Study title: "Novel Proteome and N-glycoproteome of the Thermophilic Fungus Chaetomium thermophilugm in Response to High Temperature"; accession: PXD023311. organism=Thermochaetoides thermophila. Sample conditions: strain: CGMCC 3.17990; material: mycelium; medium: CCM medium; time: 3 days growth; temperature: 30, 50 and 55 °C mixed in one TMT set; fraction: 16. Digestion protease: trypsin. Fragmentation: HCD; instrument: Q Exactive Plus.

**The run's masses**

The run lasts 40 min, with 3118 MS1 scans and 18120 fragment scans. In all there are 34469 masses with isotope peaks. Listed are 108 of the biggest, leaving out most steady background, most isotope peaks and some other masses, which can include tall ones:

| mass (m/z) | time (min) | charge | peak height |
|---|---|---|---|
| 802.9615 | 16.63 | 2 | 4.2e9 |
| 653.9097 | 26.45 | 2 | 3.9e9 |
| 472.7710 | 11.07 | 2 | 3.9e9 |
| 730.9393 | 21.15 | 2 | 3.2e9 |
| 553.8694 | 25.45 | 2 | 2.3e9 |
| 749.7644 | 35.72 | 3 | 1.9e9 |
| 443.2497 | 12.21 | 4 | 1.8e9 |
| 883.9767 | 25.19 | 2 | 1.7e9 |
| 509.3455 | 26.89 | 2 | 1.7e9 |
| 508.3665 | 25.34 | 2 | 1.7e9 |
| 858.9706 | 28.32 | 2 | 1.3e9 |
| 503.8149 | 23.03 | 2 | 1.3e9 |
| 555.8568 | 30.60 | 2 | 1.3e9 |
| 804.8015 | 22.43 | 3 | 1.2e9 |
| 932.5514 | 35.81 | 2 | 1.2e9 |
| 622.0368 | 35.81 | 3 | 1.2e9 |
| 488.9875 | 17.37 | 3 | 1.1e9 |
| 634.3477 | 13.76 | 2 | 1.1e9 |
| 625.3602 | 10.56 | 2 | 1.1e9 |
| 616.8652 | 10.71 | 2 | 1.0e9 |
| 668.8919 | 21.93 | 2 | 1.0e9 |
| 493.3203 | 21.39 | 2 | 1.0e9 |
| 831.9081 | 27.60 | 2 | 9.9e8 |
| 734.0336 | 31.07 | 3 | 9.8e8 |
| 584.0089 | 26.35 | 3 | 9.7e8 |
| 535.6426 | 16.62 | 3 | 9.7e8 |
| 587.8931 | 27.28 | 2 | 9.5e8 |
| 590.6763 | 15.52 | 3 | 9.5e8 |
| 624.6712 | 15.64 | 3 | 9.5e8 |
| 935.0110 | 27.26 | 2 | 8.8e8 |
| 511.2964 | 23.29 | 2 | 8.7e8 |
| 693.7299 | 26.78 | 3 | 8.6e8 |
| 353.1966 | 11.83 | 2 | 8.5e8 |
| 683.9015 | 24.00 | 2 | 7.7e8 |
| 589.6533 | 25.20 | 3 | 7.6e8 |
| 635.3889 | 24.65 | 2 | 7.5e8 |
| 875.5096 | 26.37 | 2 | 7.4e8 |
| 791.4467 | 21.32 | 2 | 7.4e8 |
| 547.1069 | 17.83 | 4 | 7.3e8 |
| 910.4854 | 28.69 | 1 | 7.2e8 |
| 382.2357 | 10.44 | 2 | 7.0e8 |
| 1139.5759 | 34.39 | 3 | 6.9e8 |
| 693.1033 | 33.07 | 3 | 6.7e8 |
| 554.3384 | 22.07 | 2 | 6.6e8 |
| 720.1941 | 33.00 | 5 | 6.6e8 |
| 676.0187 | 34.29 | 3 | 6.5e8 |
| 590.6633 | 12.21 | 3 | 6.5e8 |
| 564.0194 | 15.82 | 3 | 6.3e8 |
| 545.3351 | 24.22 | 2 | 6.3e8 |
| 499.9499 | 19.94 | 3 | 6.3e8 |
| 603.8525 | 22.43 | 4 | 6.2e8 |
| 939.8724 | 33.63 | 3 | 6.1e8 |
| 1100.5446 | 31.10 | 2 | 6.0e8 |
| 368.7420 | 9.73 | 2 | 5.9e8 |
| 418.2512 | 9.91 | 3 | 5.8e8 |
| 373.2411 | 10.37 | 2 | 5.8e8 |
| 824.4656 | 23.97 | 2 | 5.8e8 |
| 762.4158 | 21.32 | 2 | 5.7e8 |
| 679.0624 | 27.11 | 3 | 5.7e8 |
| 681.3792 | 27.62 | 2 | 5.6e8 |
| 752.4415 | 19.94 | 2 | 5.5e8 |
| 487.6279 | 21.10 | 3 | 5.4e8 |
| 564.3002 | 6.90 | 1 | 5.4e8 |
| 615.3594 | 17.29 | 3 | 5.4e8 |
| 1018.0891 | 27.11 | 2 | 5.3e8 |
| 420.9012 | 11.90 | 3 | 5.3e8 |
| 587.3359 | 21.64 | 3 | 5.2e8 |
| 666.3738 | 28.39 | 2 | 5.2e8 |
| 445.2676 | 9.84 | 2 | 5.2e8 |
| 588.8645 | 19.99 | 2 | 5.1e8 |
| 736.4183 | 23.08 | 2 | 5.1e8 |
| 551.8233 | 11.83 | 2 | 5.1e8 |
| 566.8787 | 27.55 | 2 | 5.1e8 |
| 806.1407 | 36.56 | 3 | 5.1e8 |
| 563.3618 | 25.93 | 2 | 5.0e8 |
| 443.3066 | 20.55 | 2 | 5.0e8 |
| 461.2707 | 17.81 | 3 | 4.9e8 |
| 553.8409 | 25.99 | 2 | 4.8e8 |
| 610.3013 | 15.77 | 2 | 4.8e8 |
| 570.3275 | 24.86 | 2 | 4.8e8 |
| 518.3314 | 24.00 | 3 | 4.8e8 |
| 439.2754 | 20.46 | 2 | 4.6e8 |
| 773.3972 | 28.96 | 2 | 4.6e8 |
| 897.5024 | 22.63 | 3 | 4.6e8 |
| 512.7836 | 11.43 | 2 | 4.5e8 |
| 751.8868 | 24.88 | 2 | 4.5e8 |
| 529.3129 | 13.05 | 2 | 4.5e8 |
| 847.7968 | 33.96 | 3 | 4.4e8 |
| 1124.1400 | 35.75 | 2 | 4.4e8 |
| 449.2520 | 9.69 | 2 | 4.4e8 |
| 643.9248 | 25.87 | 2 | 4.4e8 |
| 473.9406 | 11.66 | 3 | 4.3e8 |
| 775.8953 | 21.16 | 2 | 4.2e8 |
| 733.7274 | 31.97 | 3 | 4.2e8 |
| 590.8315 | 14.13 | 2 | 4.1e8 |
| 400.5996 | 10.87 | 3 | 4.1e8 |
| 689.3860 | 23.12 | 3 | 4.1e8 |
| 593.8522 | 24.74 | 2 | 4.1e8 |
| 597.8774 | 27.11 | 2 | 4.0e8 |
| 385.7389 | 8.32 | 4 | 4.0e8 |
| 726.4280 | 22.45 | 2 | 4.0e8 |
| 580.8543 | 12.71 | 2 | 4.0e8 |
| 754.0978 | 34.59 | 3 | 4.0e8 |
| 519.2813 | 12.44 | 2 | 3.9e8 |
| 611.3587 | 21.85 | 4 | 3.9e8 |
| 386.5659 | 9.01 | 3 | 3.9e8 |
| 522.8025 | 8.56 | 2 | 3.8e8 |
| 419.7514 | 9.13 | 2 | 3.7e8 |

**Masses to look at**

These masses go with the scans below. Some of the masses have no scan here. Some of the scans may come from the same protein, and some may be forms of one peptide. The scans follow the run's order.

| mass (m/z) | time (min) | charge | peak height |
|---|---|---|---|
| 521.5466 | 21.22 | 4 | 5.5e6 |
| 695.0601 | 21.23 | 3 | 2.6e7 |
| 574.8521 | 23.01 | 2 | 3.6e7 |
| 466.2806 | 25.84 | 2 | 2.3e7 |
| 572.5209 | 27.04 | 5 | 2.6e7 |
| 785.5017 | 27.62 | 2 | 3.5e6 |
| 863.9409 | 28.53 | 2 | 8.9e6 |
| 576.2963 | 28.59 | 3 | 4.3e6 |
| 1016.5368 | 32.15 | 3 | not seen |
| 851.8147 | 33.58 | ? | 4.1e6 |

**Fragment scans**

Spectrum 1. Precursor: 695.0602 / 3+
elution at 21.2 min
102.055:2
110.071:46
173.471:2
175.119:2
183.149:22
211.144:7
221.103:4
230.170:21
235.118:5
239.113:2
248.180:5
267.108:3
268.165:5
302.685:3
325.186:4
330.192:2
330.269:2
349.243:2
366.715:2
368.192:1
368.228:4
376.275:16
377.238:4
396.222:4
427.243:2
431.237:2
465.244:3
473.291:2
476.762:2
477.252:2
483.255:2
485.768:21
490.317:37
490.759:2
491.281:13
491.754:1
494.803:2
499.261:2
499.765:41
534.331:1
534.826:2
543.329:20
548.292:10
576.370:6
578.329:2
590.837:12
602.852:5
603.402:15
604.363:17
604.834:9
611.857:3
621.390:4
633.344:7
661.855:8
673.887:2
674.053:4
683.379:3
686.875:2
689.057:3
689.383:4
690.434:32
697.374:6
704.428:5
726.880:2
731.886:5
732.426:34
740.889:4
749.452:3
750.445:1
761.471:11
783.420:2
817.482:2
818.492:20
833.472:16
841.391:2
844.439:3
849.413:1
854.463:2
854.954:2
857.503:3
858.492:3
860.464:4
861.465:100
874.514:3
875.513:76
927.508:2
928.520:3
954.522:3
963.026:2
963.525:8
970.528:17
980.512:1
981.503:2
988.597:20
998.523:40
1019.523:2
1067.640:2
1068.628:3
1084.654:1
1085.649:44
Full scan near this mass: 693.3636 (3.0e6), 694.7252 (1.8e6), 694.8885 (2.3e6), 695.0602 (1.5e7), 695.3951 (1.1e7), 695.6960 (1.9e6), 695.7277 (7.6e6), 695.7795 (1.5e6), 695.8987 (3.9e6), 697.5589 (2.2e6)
Labelled peaks:
y1 +K[TMT6plex] 376.275
y2 +N 490.317
y3 +I 603.402
y4 +S 690.434
y5 +A 761.471
y6 +G 818.492
y7 +G 875.513
y8 +L 988.597
y8(2+) 494.803
y9 +P 1085.649
y9(2+) 543.329
y10(2+) +H 611.857
b1 +[TMT6plex]-F 377.238
b2 +N 491.281
b3 +L 604.363
b4 +Q 732.426
b5 +E 861.465
b6 +H 998.523
b6(2+) 499.765
b7(2+) +P 548.292
b8(2+) +L 604.834
b9(2+) +G 633.344
b10(2+) +G 661.855
b11(2+) +A 697.374
b12(2+) +S 740.889
y2-NH3 473.291
y7-H2O 857.503
y7-NH3 858.492
y9-H2O 1067.640
y9-NH3 1068.628
y10-H2O(2+) 602.852
b5-NH3 844.439
b6-H2O 980.512
b6-NH3 981.503
b6-H2O(2+) 490.759
b12-H2O(2+) 731.886
a1 349.243
a3 576.370
a4 704.428
a5 833.472
a6 970.528
prec-H2O(3+) 689.057
prec-NH3(3+) 689.383
int(PL-CO) 183.149
int(PL) 211.144
int(HP) 235.118
int(EH-CO) 239.113
int(EH) 267.108
int(PLG) 268.165
int(PLGG) 325.186
int(PLGGA) 396.222
int(PLGGAS) 483.255
imm E 102.055
imm H 110.071
tag ion 230.170
Peptide call: [TMT6plex]-FNLQEHPLGGASINK[TMT6plex] [0.99]
From: 3-isopropylmalate dehydrogenase (CTHT_0023800, G0S522, Chaetomium thermophilum)

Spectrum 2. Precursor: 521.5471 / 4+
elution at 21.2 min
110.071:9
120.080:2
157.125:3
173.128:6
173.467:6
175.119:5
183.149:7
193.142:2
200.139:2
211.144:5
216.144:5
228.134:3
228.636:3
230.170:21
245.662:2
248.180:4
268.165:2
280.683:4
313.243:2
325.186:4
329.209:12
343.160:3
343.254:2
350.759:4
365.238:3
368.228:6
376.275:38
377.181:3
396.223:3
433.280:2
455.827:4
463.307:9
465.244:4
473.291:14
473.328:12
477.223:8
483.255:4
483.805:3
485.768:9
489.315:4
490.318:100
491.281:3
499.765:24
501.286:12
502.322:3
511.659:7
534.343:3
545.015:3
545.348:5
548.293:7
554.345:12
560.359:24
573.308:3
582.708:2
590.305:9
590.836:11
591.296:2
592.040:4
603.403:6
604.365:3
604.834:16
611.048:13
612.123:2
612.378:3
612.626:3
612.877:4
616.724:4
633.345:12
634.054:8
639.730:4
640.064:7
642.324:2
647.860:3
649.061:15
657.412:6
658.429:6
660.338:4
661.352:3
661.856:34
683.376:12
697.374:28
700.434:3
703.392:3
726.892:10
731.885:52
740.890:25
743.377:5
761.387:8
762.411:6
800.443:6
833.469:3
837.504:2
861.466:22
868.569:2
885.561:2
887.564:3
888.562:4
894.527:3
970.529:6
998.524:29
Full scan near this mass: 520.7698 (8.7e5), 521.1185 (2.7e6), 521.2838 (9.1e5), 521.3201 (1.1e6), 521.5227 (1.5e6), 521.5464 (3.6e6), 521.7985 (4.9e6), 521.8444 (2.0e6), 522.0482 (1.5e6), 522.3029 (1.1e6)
Same neutral mass as scan 1, at another charge and at about the same time. The peaks in common include that scan's b8(2+), b9(2+), b10(2+), b11(2+), b12(2+), y1, y2 and y3.
Labelled peaks:
y1 +K[TMT6plex] 376.275
y2 +N 490.318
y2(2+) 245.662
y3 +I 603.403
b2 +[TMT6plex]-FN 491.281
b3 +L 604.365
b5 +QE 861.466
b6 +H 998.524
b6(2+) 499.765
b7(2+) +P 548.293
b8(2+) +L 604.834
b9(2+) +G 633.345
b10(2+) +G 661.856
b11(2+) +A 697.374
b12(2+) +S 740.890
y2-NH3 473.291
b12-H2O(2+) 731.885
a5 833.469
a6 970.529
int(PL-CO) 183.149
int(NL-CO) 200.139
int(PL) 211.144
int(NL) 228.134
int(PLG) 268.165
int(PLGG) 325.186
int(PLGGA) 396.223
int(PLGGAS) 483.255
imm H 110.071
imm F 120.080
tag ion 230.170
Peptide call: [TMT6plex]-FNLQEHPLGGASINK[TMT6plex] [0.99]
From: 3-isopropylmalate dehydrogenase (CTHT_0023800, G0S522, Chaetomium thermophilum)
Another precursor seems to contribute: [TMT6plex]-ITTIPLR (2+, m/z 521.84): y1 175.119, b3 545.348, b4 658.429, y6 700.434, b6 868.569

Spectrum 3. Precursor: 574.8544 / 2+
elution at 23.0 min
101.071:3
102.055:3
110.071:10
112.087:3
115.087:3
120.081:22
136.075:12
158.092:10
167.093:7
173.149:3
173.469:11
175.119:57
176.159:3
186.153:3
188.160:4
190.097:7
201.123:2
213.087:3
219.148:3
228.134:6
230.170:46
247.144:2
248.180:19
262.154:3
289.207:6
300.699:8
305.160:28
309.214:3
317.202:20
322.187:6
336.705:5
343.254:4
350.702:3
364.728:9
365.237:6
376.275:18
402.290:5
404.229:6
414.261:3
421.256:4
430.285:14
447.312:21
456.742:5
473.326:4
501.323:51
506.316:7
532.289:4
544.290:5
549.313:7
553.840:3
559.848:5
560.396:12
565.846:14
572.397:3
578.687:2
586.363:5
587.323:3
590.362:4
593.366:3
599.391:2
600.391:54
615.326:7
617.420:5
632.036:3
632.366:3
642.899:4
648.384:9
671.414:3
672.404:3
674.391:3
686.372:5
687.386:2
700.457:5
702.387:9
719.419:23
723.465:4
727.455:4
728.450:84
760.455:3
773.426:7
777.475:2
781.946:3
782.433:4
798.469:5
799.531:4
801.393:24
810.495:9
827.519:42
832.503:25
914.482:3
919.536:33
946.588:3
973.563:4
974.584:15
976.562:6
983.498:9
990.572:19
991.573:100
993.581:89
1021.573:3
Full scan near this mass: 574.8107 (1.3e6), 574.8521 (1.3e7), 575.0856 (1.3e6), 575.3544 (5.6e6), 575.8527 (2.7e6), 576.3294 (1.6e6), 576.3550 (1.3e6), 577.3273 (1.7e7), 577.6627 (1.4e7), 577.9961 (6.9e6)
Labelled peaks:
y1 +R 175.119
y2 +F 322.187
y3 +V 421.256
y4 +Q 549.313
y5 +V 648.384
y6 +A 719.419
y7 +L 832.503
b1 +[TMT6plex]-S 317.202
b2 +L 430.285
b3 +A 501.323
b4 +V 600.391
b5 +Q 728.450
b6 +V 827.519
b7 +F 974.584
y1-NH3 158.092
y2-NH3 305.160
y3-NH3 404.229
y4-NH3 532.289
y6-NH3 702.387
b6-NH3 810.495
a1 289.207
a2 402.290
a3 473.326
a4 572.397
a5 700.457
a7 946.588
prec-H2O(2+) 565.846
int(VF-CO) 219.148
int(VQ) 228.134
int(VF) 247.144
imm Q 101.071
imm R-NH3 112.087
imm F 120.081
tag ion 230.170
Peptide call: [TMT6plex]-SLAVQVFR [0.99]
From: Importin N-terminal domain-containing protein (CTHT_0036850, G0S7M4, Chaetomium thermophilum)

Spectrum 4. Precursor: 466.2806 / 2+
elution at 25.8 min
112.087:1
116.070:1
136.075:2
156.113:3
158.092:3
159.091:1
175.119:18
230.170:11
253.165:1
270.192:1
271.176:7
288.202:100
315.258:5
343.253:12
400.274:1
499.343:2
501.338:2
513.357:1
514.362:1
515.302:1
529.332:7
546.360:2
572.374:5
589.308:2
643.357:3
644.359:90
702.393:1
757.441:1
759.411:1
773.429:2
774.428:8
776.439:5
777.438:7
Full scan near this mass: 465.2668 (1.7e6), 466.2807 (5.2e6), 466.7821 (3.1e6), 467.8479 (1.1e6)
Labelled peaks: no assignments
Peptide call: unassigned

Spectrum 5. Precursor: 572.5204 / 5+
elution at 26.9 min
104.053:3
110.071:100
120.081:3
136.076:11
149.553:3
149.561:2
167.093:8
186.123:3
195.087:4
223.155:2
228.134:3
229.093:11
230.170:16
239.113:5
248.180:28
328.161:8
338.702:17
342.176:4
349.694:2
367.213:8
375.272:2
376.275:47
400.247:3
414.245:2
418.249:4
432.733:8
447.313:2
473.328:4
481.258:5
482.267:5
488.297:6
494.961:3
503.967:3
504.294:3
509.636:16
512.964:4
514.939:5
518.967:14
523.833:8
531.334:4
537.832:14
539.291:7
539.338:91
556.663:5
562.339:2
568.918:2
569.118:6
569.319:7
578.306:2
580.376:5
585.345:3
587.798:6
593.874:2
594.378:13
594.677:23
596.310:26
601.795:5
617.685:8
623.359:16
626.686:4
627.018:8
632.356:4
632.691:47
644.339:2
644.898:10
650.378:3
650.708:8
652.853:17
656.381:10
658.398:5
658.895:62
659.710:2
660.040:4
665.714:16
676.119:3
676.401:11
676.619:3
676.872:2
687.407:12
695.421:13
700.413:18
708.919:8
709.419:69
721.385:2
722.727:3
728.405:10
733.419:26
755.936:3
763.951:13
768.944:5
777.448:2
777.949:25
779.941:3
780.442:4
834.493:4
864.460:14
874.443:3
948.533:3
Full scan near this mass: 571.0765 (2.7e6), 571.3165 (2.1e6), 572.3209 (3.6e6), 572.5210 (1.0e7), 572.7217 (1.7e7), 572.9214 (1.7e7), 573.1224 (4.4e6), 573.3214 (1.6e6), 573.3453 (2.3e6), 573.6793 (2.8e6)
Labelled peaks: no assignments
Peptide call: no confident match

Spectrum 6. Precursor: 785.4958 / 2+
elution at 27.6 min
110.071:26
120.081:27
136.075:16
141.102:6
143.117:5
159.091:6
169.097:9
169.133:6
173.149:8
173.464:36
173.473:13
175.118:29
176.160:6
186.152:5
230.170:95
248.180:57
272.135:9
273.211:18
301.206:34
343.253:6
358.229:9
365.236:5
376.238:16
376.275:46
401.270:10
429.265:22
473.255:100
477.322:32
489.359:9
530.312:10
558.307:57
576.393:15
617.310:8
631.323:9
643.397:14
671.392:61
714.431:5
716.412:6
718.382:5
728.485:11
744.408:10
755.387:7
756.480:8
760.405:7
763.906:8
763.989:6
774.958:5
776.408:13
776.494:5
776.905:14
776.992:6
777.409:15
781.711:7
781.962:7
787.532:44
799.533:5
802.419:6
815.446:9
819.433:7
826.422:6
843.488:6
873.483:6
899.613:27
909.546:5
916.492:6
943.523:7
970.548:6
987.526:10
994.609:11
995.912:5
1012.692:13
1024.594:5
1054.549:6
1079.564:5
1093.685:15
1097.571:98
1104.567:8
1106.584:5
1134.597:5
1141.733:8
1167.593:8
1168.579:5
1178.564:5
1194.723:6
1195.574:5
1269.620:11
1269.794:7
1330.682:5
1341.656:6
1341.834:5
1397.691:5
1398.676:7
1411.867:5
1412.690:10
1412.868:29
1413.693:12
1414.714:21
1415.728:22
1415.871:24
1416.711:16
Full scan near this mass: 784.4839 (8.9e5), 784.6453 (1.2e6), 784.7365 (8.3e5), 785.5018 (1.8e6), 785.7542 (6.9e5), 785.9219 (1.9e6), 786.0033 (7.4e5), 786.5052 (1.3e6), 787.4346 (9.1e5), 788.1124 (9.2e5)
Labelled peaks:
y1 +K[TMT6plex] 376.275
y2 +T 477.322
y3 +V 576.393
y6 +LPL 899.613
y7 +I 1012.692
y8 +E 1141.733
y9 +Q 1269.794
b1 +[TMT6plex]-A 301.206
b2 +Q 429.265
b3 +E 558.307
b4 +I 671.392
b7 +LPL 994.609
b8 +V 1093.685
b9 +T 1194.723
a1 273.211
a2 401.270
a3 530.312
a4 643.397
prec-H2O(2+) 776.494
prec-NH3(2+) 776.992
tag ion 230.170
Peptide call: [TMT6plex]-AQEILPLVTK[TMT6plex] [0.90]
From: Uncharacterized protein (CTHT_0058820, G0SCY5, Chaetomium thermophilum)

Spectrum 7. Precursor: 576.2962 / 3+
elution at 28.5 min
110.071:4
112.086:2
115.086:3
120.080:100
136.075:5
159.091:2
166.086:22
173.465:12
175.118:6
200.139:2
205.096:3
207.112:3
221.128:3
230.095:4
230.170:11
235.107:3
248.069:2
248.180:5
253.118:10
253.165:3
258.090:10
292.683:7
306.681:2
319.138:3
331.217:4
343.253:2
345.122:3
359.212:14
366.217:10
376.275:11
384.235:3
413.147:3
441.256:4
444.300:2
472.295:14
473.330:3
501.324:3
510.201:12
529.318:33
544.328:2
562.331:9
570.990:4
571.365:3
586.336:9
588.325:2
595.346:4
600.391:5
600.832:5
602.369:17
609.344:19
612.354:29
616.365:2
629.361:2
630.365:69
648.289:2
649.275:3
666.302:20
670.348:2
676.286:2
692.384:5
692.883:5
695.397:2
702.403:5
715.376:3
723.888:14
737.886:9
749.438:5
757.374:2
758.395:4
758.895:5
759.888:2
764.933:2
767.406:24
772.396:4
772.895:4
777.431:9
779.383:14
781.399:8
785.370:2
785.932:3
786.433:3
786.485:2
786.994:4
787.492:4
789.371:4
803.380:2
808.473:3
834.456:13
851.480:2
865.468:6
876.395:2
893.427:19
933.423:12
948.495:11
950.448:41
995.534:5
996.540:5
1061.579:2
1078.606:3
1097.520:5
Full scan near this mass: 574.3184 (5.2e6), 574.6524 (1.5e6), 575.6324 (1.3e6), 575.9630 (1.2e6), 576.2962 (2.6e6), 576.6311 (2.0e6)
Labelled peaks:
y1 +F 166.086
y2 +S 253.118
y3 +C[Carbamidomethyl] 413.147
y4 +P 510.201
y5 +R 666.302
y6 +L 779.383
y7 +N 893.427
y8 +G 950.448
y9 +F 1097.520
b1 +[TMT6plex]-E 359.212
b2 +L 472.295
b3 +G 529.318
b4 +T 630.365
b5 +F 777.431
b6 +G 834.456
b7 +N 948.495
b8 +L 1061.579
b9(2+) +R 609.344
b11(2+) +PC[Carbamidomethyl] 737.886
b12(2+) +S 781.399
y2-H2O 235.107
y5-H2O 648.289
y5-NH3 649.275
y7-NH3 876.395
y8-NH3 933.423
b4-H2O 612.354
b9-NH3(2+) 600.832
b12-H2O(2+) 772.396
b12-NH3(2+) 772.895
a1 331.217
a2 444.300
a3 501.324
a4 602.369
a5 749.438
int(FG) 205.096
int(PC[Carbamidomethyl]-CO) 230.095
int(C[Carbamidomethyl]S) 248.069
int(PC[Carbamidomethyl]) 258.090
int(FGN) 319.138
int(PC[Carbamidomethyl]S) 345.122
int(NLR) 384.235
int(GNLR) 441.256
imm R-NH3 112.086
imm F 120.080
tag ion 230.170
Peptide call: [TMT6plex]-ELGTFGNLRPC[Carbamidomethyl]SF [0.99]
From: 3-isopropylmalate dehydrogenase (CTHT_0023800, G0S522, Chaetomium thermophilum)

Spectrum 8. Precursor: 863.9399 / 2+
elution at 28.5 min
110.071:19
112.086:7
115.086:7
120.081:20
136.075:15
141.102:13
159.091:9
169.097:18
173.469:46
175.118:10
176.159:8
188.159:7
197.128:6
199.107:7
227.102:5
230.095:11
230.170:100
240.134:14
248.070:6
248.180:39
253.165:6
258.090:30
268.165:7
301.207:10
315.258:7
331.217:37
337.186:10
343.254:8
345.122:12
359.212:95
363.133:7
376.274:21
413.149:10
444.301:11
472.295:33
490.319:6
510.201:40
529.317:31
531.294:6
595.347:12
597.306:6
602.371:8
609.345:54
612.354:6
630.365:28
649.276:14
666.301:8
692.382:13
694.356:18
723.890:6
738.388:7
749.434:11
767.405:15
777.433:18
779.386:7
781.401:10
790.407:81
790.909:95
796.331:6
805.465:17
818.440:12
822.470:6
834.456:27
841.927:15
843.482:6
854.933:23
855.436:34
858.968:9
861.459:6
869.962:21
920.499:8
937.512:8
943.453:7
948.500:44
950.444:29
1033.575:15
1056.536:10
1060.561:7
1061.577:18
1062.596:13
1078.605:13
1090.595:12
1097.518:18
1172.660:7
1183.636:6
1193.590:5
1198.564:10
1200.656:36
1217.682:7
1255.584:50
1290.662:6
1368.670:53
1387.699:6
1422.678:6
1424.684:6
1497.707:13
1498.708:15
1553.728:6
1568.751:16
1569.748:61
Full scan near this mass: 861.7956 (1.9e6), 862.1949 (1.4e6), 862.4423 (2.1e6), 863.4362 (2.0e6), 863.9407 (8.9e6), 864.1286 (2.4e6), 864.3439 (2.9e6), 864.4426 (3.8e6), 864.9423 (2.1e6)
The same neutral mass as scan 7, at another charge and at about the same time. Shared peaks include that scan's b9(2+), b12(2+), y3, y4, y5, y6, y8 and y9.
Labelled peaks:
y3 +C[Carbamidomethyl]SF 413.149
y4 +P 510.201
y5 +R 666.301
y6 +L 779.386
y8 +GN 950.444
y9 +F 1097.518
y10 +T 1198.564
y11 +G 1255.584
y12 +L 1368.670
b1 +[TMT6plex]-E 359.212
b2 +L 472.295
b3 +G 529.317
b4 +T 630.365
b5 +F 777.433
b6 +G 834.456
b7 +N 948.500
b8 +L 1061.577
b9 +R 1217.682
b9(2+) 609.345
b12(2+) +PC[Carbamidomethyl]S 781.401
y5-NH3 649.276
b4-H2O 612.354
b9-NH3 1200.656
a1 331.217
a2 444.301
a4 602.371
a5 749.434
a7 920.499
prec-H2O(2+) 854.933
prec-NH3(2+) 855.436
int(PC[Carbamidomethyl]-CO) 230.095
int(C[Carbamidomethyl]S) 248.070
int(PC[Carbamidomethyl]) 258.090
int(PC[Carbamidomethyl]S) 345.122
imm R-NH3 112.086
imm F 120.081
tag ion 230.170
Peptide call: [TMT6plex]-ELGTFGNLRPC[Carbamidomethyl]SF [0.99]
From: 3-isopropylmalate dehydrogenase (CTHT_0023800, G0S522, Chaetomium thermophilum)

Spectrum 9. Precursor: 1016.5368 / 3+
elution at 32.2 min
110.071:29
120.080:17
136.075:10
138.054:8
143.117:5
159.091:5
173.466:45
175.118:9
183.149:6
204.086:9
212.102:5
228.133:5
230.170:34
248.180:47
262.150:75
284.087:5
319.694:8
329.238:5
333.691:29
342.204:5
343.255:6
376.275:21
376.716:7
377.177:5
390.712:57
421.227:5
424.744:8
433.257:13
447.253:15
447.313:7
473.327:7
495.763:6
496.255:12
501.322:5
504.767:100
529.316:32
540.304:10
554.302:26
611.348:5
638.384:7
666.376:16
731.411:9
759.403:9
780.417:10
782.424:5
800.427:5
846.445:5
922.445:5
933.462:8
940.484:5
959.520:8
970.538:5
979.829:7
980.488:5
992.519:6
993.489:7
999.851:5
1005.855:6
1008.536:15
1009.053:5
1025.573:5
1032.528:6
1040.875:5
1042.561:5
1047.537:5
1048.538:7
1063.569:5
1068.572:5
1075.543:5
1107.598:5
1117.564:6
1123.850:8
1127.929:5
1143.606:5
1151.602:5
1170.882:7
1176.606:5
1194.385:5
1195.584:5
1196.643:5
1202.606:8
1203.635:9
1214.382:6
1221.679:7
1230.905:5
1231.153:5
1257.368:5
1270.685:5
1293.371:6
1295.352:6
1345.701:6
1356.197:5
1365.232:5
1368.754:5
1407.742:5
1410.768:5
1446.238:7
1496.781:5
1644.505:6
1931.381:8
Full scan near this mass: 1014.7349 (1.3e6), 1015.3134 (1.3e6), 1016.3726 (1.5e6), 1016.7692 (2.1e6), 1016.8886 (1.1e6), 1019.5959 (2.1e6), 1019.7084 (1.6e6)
Labelled peaks: no assignments
Peptide call: unknown

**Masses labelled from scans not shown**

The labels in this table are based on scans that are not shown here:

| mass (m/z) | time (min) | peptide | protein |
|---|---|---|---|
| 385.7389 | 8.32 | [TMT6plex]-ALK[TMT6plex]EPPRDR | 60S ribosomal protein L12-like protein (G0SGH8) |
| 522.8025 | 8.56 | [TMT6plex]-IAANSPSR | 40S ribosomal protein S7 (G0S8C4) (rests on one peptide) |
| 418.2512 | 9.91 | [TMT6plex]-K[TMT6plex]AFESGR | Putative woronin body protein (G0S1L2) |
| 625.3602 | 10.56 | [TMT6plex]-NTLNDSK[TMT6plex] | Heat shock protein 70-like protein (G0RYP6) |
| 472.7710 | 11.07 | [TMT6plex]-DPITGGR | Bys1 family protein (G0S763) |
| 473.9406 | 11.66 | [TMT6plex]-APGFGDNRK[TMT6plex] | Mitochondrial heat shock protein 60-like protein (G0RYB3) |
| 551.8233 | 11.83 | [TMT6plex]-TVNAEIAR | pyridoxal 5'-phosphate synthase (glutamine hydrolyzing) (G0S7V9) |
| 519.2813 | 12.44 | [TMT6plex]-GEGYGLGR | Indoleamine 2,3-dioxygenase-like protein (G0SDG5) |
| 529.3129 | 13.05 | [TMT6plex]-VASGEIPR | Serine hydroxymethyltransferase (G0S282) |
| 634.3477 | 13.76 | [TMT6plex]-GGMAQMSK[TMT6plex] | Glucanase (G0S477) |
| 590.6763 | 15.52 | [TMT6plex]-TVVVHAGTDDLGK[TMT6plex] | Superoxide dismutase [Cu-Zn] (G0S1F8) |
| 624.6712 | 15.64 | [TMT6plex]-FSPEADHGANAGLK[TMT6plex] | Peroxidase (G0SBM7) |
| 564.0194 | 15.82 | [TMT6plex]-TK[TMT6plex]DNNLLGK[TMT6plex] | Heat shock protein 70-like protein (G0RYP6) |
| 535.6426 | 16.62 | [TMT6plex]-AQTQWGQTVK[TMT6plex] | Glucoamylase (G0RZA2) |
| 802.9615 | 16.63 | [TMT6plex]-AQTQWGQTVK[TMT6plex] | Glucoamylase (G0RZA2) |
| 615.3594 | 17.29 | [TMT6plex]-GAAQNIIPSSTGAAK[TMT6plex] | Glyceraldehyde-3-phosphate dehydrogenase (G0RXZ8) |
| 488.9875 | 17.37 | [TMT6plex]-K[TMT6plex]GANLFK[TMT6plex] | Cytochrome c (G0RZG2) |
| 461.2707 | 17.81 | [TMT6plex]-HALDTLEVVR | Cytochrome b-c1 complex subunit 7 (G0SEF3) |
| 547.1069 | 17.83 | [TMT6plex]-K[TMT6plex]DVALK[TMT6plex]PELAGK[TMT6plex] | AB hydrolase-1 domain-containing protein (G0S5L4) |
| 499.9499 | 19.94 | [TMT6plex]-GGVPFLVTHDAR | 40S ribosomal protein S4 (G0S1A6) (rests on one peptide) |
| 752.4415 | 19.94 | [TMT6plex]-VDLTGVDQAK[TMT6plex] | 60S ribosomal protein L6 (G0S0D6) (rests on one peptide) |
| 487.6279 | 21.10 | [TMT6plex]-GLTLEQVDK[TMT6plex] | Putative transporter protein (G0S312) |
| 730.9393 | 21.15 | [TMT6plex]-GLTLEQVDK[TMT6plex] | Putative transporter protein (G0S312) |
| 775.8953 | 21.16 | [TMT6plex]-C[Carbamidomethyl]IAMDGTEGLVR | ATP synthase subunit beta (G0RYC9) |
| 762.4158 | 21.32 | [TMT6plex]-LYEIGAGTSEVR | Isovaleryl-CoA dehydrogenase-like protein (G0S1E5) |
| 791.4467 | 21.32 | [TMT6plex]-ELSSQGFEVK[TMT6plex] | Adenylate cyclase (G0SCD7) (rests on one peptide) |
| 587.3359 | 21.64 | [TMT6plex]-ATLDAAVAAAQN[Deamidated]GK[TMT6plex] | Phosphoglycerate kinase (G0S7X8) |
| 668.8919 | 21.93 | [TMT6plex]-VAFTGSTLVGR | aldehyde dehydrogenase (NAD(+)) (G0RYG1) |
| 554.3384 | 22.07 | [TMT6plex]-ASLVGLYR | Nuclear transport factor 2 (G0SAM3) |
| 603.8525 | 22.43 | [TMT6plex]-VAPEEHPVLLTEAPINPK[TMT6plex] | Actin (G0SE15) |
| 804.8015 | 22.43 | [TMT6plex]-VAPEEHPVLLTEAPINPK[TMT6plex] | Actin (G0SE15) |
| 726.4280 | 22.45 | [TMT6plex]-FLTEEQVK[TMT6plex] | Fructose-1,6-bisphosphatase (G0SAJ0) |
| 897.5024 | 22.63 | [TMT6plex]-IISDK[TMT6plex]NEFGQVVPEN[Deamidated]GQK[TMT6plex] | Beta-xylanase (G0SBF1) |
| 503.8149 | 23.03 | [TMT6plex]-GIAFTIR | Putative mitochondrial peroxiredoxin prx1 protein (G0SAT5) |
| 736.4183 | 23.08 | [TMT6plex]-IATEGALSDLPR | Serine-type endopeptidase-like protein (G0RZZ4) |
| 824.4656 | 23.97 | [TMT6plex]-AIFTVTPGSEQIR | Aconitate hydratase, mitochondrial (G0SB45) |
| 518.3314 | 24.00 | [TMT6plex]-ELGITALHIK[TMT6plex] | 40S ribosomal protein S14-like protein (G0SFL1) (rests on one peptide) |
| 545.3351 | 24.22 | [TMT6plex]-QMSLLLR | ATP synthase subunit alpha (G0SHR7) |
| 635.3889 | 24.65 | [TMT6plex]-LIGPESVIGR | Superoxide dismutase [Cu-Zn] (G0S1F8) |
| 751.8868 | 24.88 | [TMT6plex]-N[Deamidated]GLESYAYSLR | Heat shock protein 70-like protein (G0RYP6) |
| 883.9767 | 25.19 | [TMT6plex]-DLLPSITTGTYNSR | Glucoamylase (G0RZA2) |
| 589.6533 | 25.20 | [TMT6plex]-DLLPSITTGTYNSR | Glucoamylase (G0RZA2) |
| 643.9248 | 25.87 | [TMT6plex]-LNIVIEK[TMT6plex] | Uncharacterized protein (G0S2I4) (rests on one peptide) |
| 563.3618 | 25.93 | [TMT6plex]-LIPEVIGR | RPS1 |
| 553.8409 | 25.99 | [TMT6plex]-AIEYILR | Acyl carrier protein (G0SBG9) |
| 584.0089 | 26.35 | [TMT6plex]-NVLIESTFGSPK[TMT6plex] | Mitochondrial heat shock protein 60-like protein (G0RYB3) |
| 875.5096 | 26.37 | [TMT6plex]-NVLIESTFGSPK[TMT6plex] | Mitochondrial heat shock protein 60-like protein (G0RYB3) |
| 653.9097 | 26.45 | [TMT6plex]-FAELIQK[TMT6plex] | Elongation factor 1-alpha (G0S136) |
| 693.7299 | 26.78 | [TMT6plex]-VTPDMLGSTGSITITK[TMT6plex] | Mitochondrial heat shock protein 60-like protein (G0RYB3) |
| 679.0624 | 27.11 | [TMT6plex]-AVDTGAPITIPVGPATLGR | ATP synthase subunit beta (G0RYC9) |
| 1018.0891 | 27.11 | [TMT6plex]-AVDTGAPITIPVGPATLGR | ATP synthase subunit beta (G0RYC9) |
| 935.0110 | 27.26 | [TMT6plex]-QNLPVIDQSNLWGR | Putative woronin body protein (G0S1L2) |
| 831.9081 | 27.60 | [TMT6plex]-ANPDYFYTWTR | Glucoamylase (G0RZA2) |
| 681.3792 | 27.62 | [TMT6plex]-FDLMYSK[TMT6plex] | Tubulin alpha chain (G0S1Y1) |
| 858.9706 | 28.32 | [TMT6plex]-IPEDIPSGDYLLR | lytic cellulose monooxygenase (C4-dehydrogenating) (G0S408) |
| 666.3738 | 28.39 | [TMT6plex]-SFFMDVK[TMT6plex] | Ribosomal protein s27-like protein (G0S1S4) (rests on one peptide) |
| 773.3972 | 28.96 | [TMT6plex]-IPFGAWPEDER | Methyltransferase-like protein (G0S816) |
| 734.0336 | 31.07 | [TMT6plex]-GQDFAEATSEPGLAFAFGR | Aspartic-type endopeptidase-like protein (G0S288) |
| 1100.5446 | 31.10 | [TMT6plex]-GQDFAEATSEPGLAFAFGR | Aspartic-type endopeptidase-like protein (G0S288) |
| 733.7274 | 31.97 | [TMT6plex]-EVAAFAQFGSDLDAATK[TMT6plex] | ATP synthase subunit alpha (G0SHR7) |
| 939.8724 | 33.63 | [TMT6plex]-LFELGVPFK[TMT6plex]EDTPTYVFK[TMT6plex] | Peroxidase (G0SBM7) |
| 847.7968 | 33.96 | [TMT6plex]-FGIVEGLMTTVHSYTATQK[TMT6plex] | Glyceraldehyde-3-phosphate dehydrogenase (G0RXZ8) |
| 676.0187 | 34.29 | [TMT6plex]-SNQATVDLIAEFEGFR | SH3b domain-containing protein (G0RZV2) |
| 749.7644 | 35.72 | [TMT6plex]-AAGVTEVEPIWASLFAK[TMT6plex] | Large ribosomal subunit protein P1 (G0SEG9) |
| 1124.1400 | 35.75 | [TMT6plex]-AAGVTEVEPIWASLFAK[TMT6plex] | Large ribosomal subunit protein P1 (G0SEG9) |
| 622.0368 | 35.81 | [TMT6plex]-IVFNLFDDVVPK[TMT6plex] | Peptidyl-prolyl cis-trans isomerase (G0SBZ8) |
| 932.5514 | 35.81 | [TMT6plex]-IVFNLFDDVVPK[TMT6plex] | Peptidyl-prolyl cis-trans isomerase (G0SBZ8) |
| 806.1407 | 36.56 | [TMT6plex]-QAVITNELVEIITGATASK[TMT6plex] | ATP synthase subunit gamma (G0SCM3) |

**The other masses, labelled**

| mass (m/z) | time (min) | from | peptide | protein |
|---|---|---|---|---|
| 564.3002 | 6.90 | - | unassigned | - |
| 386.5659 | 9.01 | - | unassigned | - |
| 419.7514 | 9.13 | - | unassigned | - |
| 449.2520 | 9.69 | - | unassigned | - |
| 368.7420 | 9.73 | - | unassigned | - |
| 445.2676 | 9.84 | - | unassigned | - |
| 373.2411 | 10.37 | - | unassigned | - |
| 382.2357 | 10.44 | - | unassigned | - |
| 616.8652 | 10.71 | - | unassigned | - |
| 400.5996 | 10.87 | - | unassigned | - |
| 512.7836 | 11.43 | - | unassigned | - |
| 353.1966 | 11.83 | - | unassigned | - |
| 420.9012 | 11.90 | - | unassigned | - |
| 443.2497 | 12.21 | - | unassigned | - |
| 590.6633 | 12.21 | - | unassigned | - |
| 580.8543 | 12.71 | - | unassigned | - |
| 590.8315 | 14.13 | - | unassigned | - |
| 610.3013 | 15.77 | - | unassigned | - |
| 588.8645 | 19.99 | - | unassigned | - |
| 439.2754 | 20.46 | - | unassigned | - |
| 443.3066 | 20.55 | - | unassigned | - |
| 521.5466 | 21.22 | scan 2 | [TMT6plex]-FNLQEHPLGGASINK[TMT6plex] | 3-isopropylmalate dehydrogenase (G0S522) |
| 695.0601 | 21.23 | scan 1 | [TMT6plex]-FNLQEHPLGGASINK[TMT6plex] | 3-isopropylmalate dehydrogenase (G0S522) |
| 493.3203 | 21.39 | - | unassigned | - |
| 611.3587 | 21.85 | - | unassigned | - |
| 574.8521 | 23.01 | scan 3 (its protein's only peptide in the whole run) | [TMT6plex]-SLAVQVFR | Importin N-terminal domain-containing protein (G0S7M4) (rests on one peptide) |
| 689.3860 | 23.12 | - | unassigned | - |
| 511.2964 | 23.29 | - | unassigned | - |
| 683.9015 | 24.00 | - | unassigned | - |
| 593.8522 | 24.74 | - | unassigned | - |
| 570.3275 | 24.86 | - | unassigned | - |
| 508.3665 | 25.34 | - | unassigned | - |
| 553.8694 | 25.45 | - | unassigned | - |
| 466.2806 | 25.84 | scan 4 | unassigned | - |
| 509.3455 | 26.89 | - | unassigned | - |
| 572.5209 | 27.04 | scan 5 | unassigned | - |
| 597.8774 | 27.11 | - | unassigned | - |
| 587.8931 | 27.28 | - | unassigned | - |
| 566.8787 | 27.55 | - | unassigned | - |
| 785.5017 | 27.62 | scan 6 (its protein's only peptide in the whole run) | [TMT6plex]-AQEILPLVTK[TMT6plex] | Uncharacterized protein (G0SCY5) (rests on one peptide) |
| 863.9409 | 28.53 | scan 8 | [TMT6plex]-ELGTFGNLRPC[Carbamidomethyl]SF | 3-isopropylmalate dehydrogenase (G0S522) |
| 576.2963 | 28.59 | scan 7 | [TMT6plex]-ELGTFGNLRPC[Carbamidomethyl]SF | 3-isopropylmalate dehydrogenase (G0S522) |
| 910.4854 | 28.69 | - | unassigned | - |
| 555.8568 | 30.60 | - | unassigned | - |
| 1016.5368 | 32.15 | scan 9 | unassigned | - |
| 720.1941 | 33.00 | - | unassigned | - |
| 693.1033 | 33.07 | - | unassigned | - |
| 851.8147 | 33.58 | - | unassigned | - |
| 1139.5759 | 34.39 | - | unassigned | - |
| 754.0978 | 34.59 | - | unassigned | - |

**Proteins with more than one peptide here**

- Scans 1, 2, 7 and 8: 2 peptides of 3-isopropylmalate dehydrogenase (CTHT_0023800, G0S522, Chaetomium thermophilum). These scans cover residues 826-840 and 887-899 of its 1155 residues.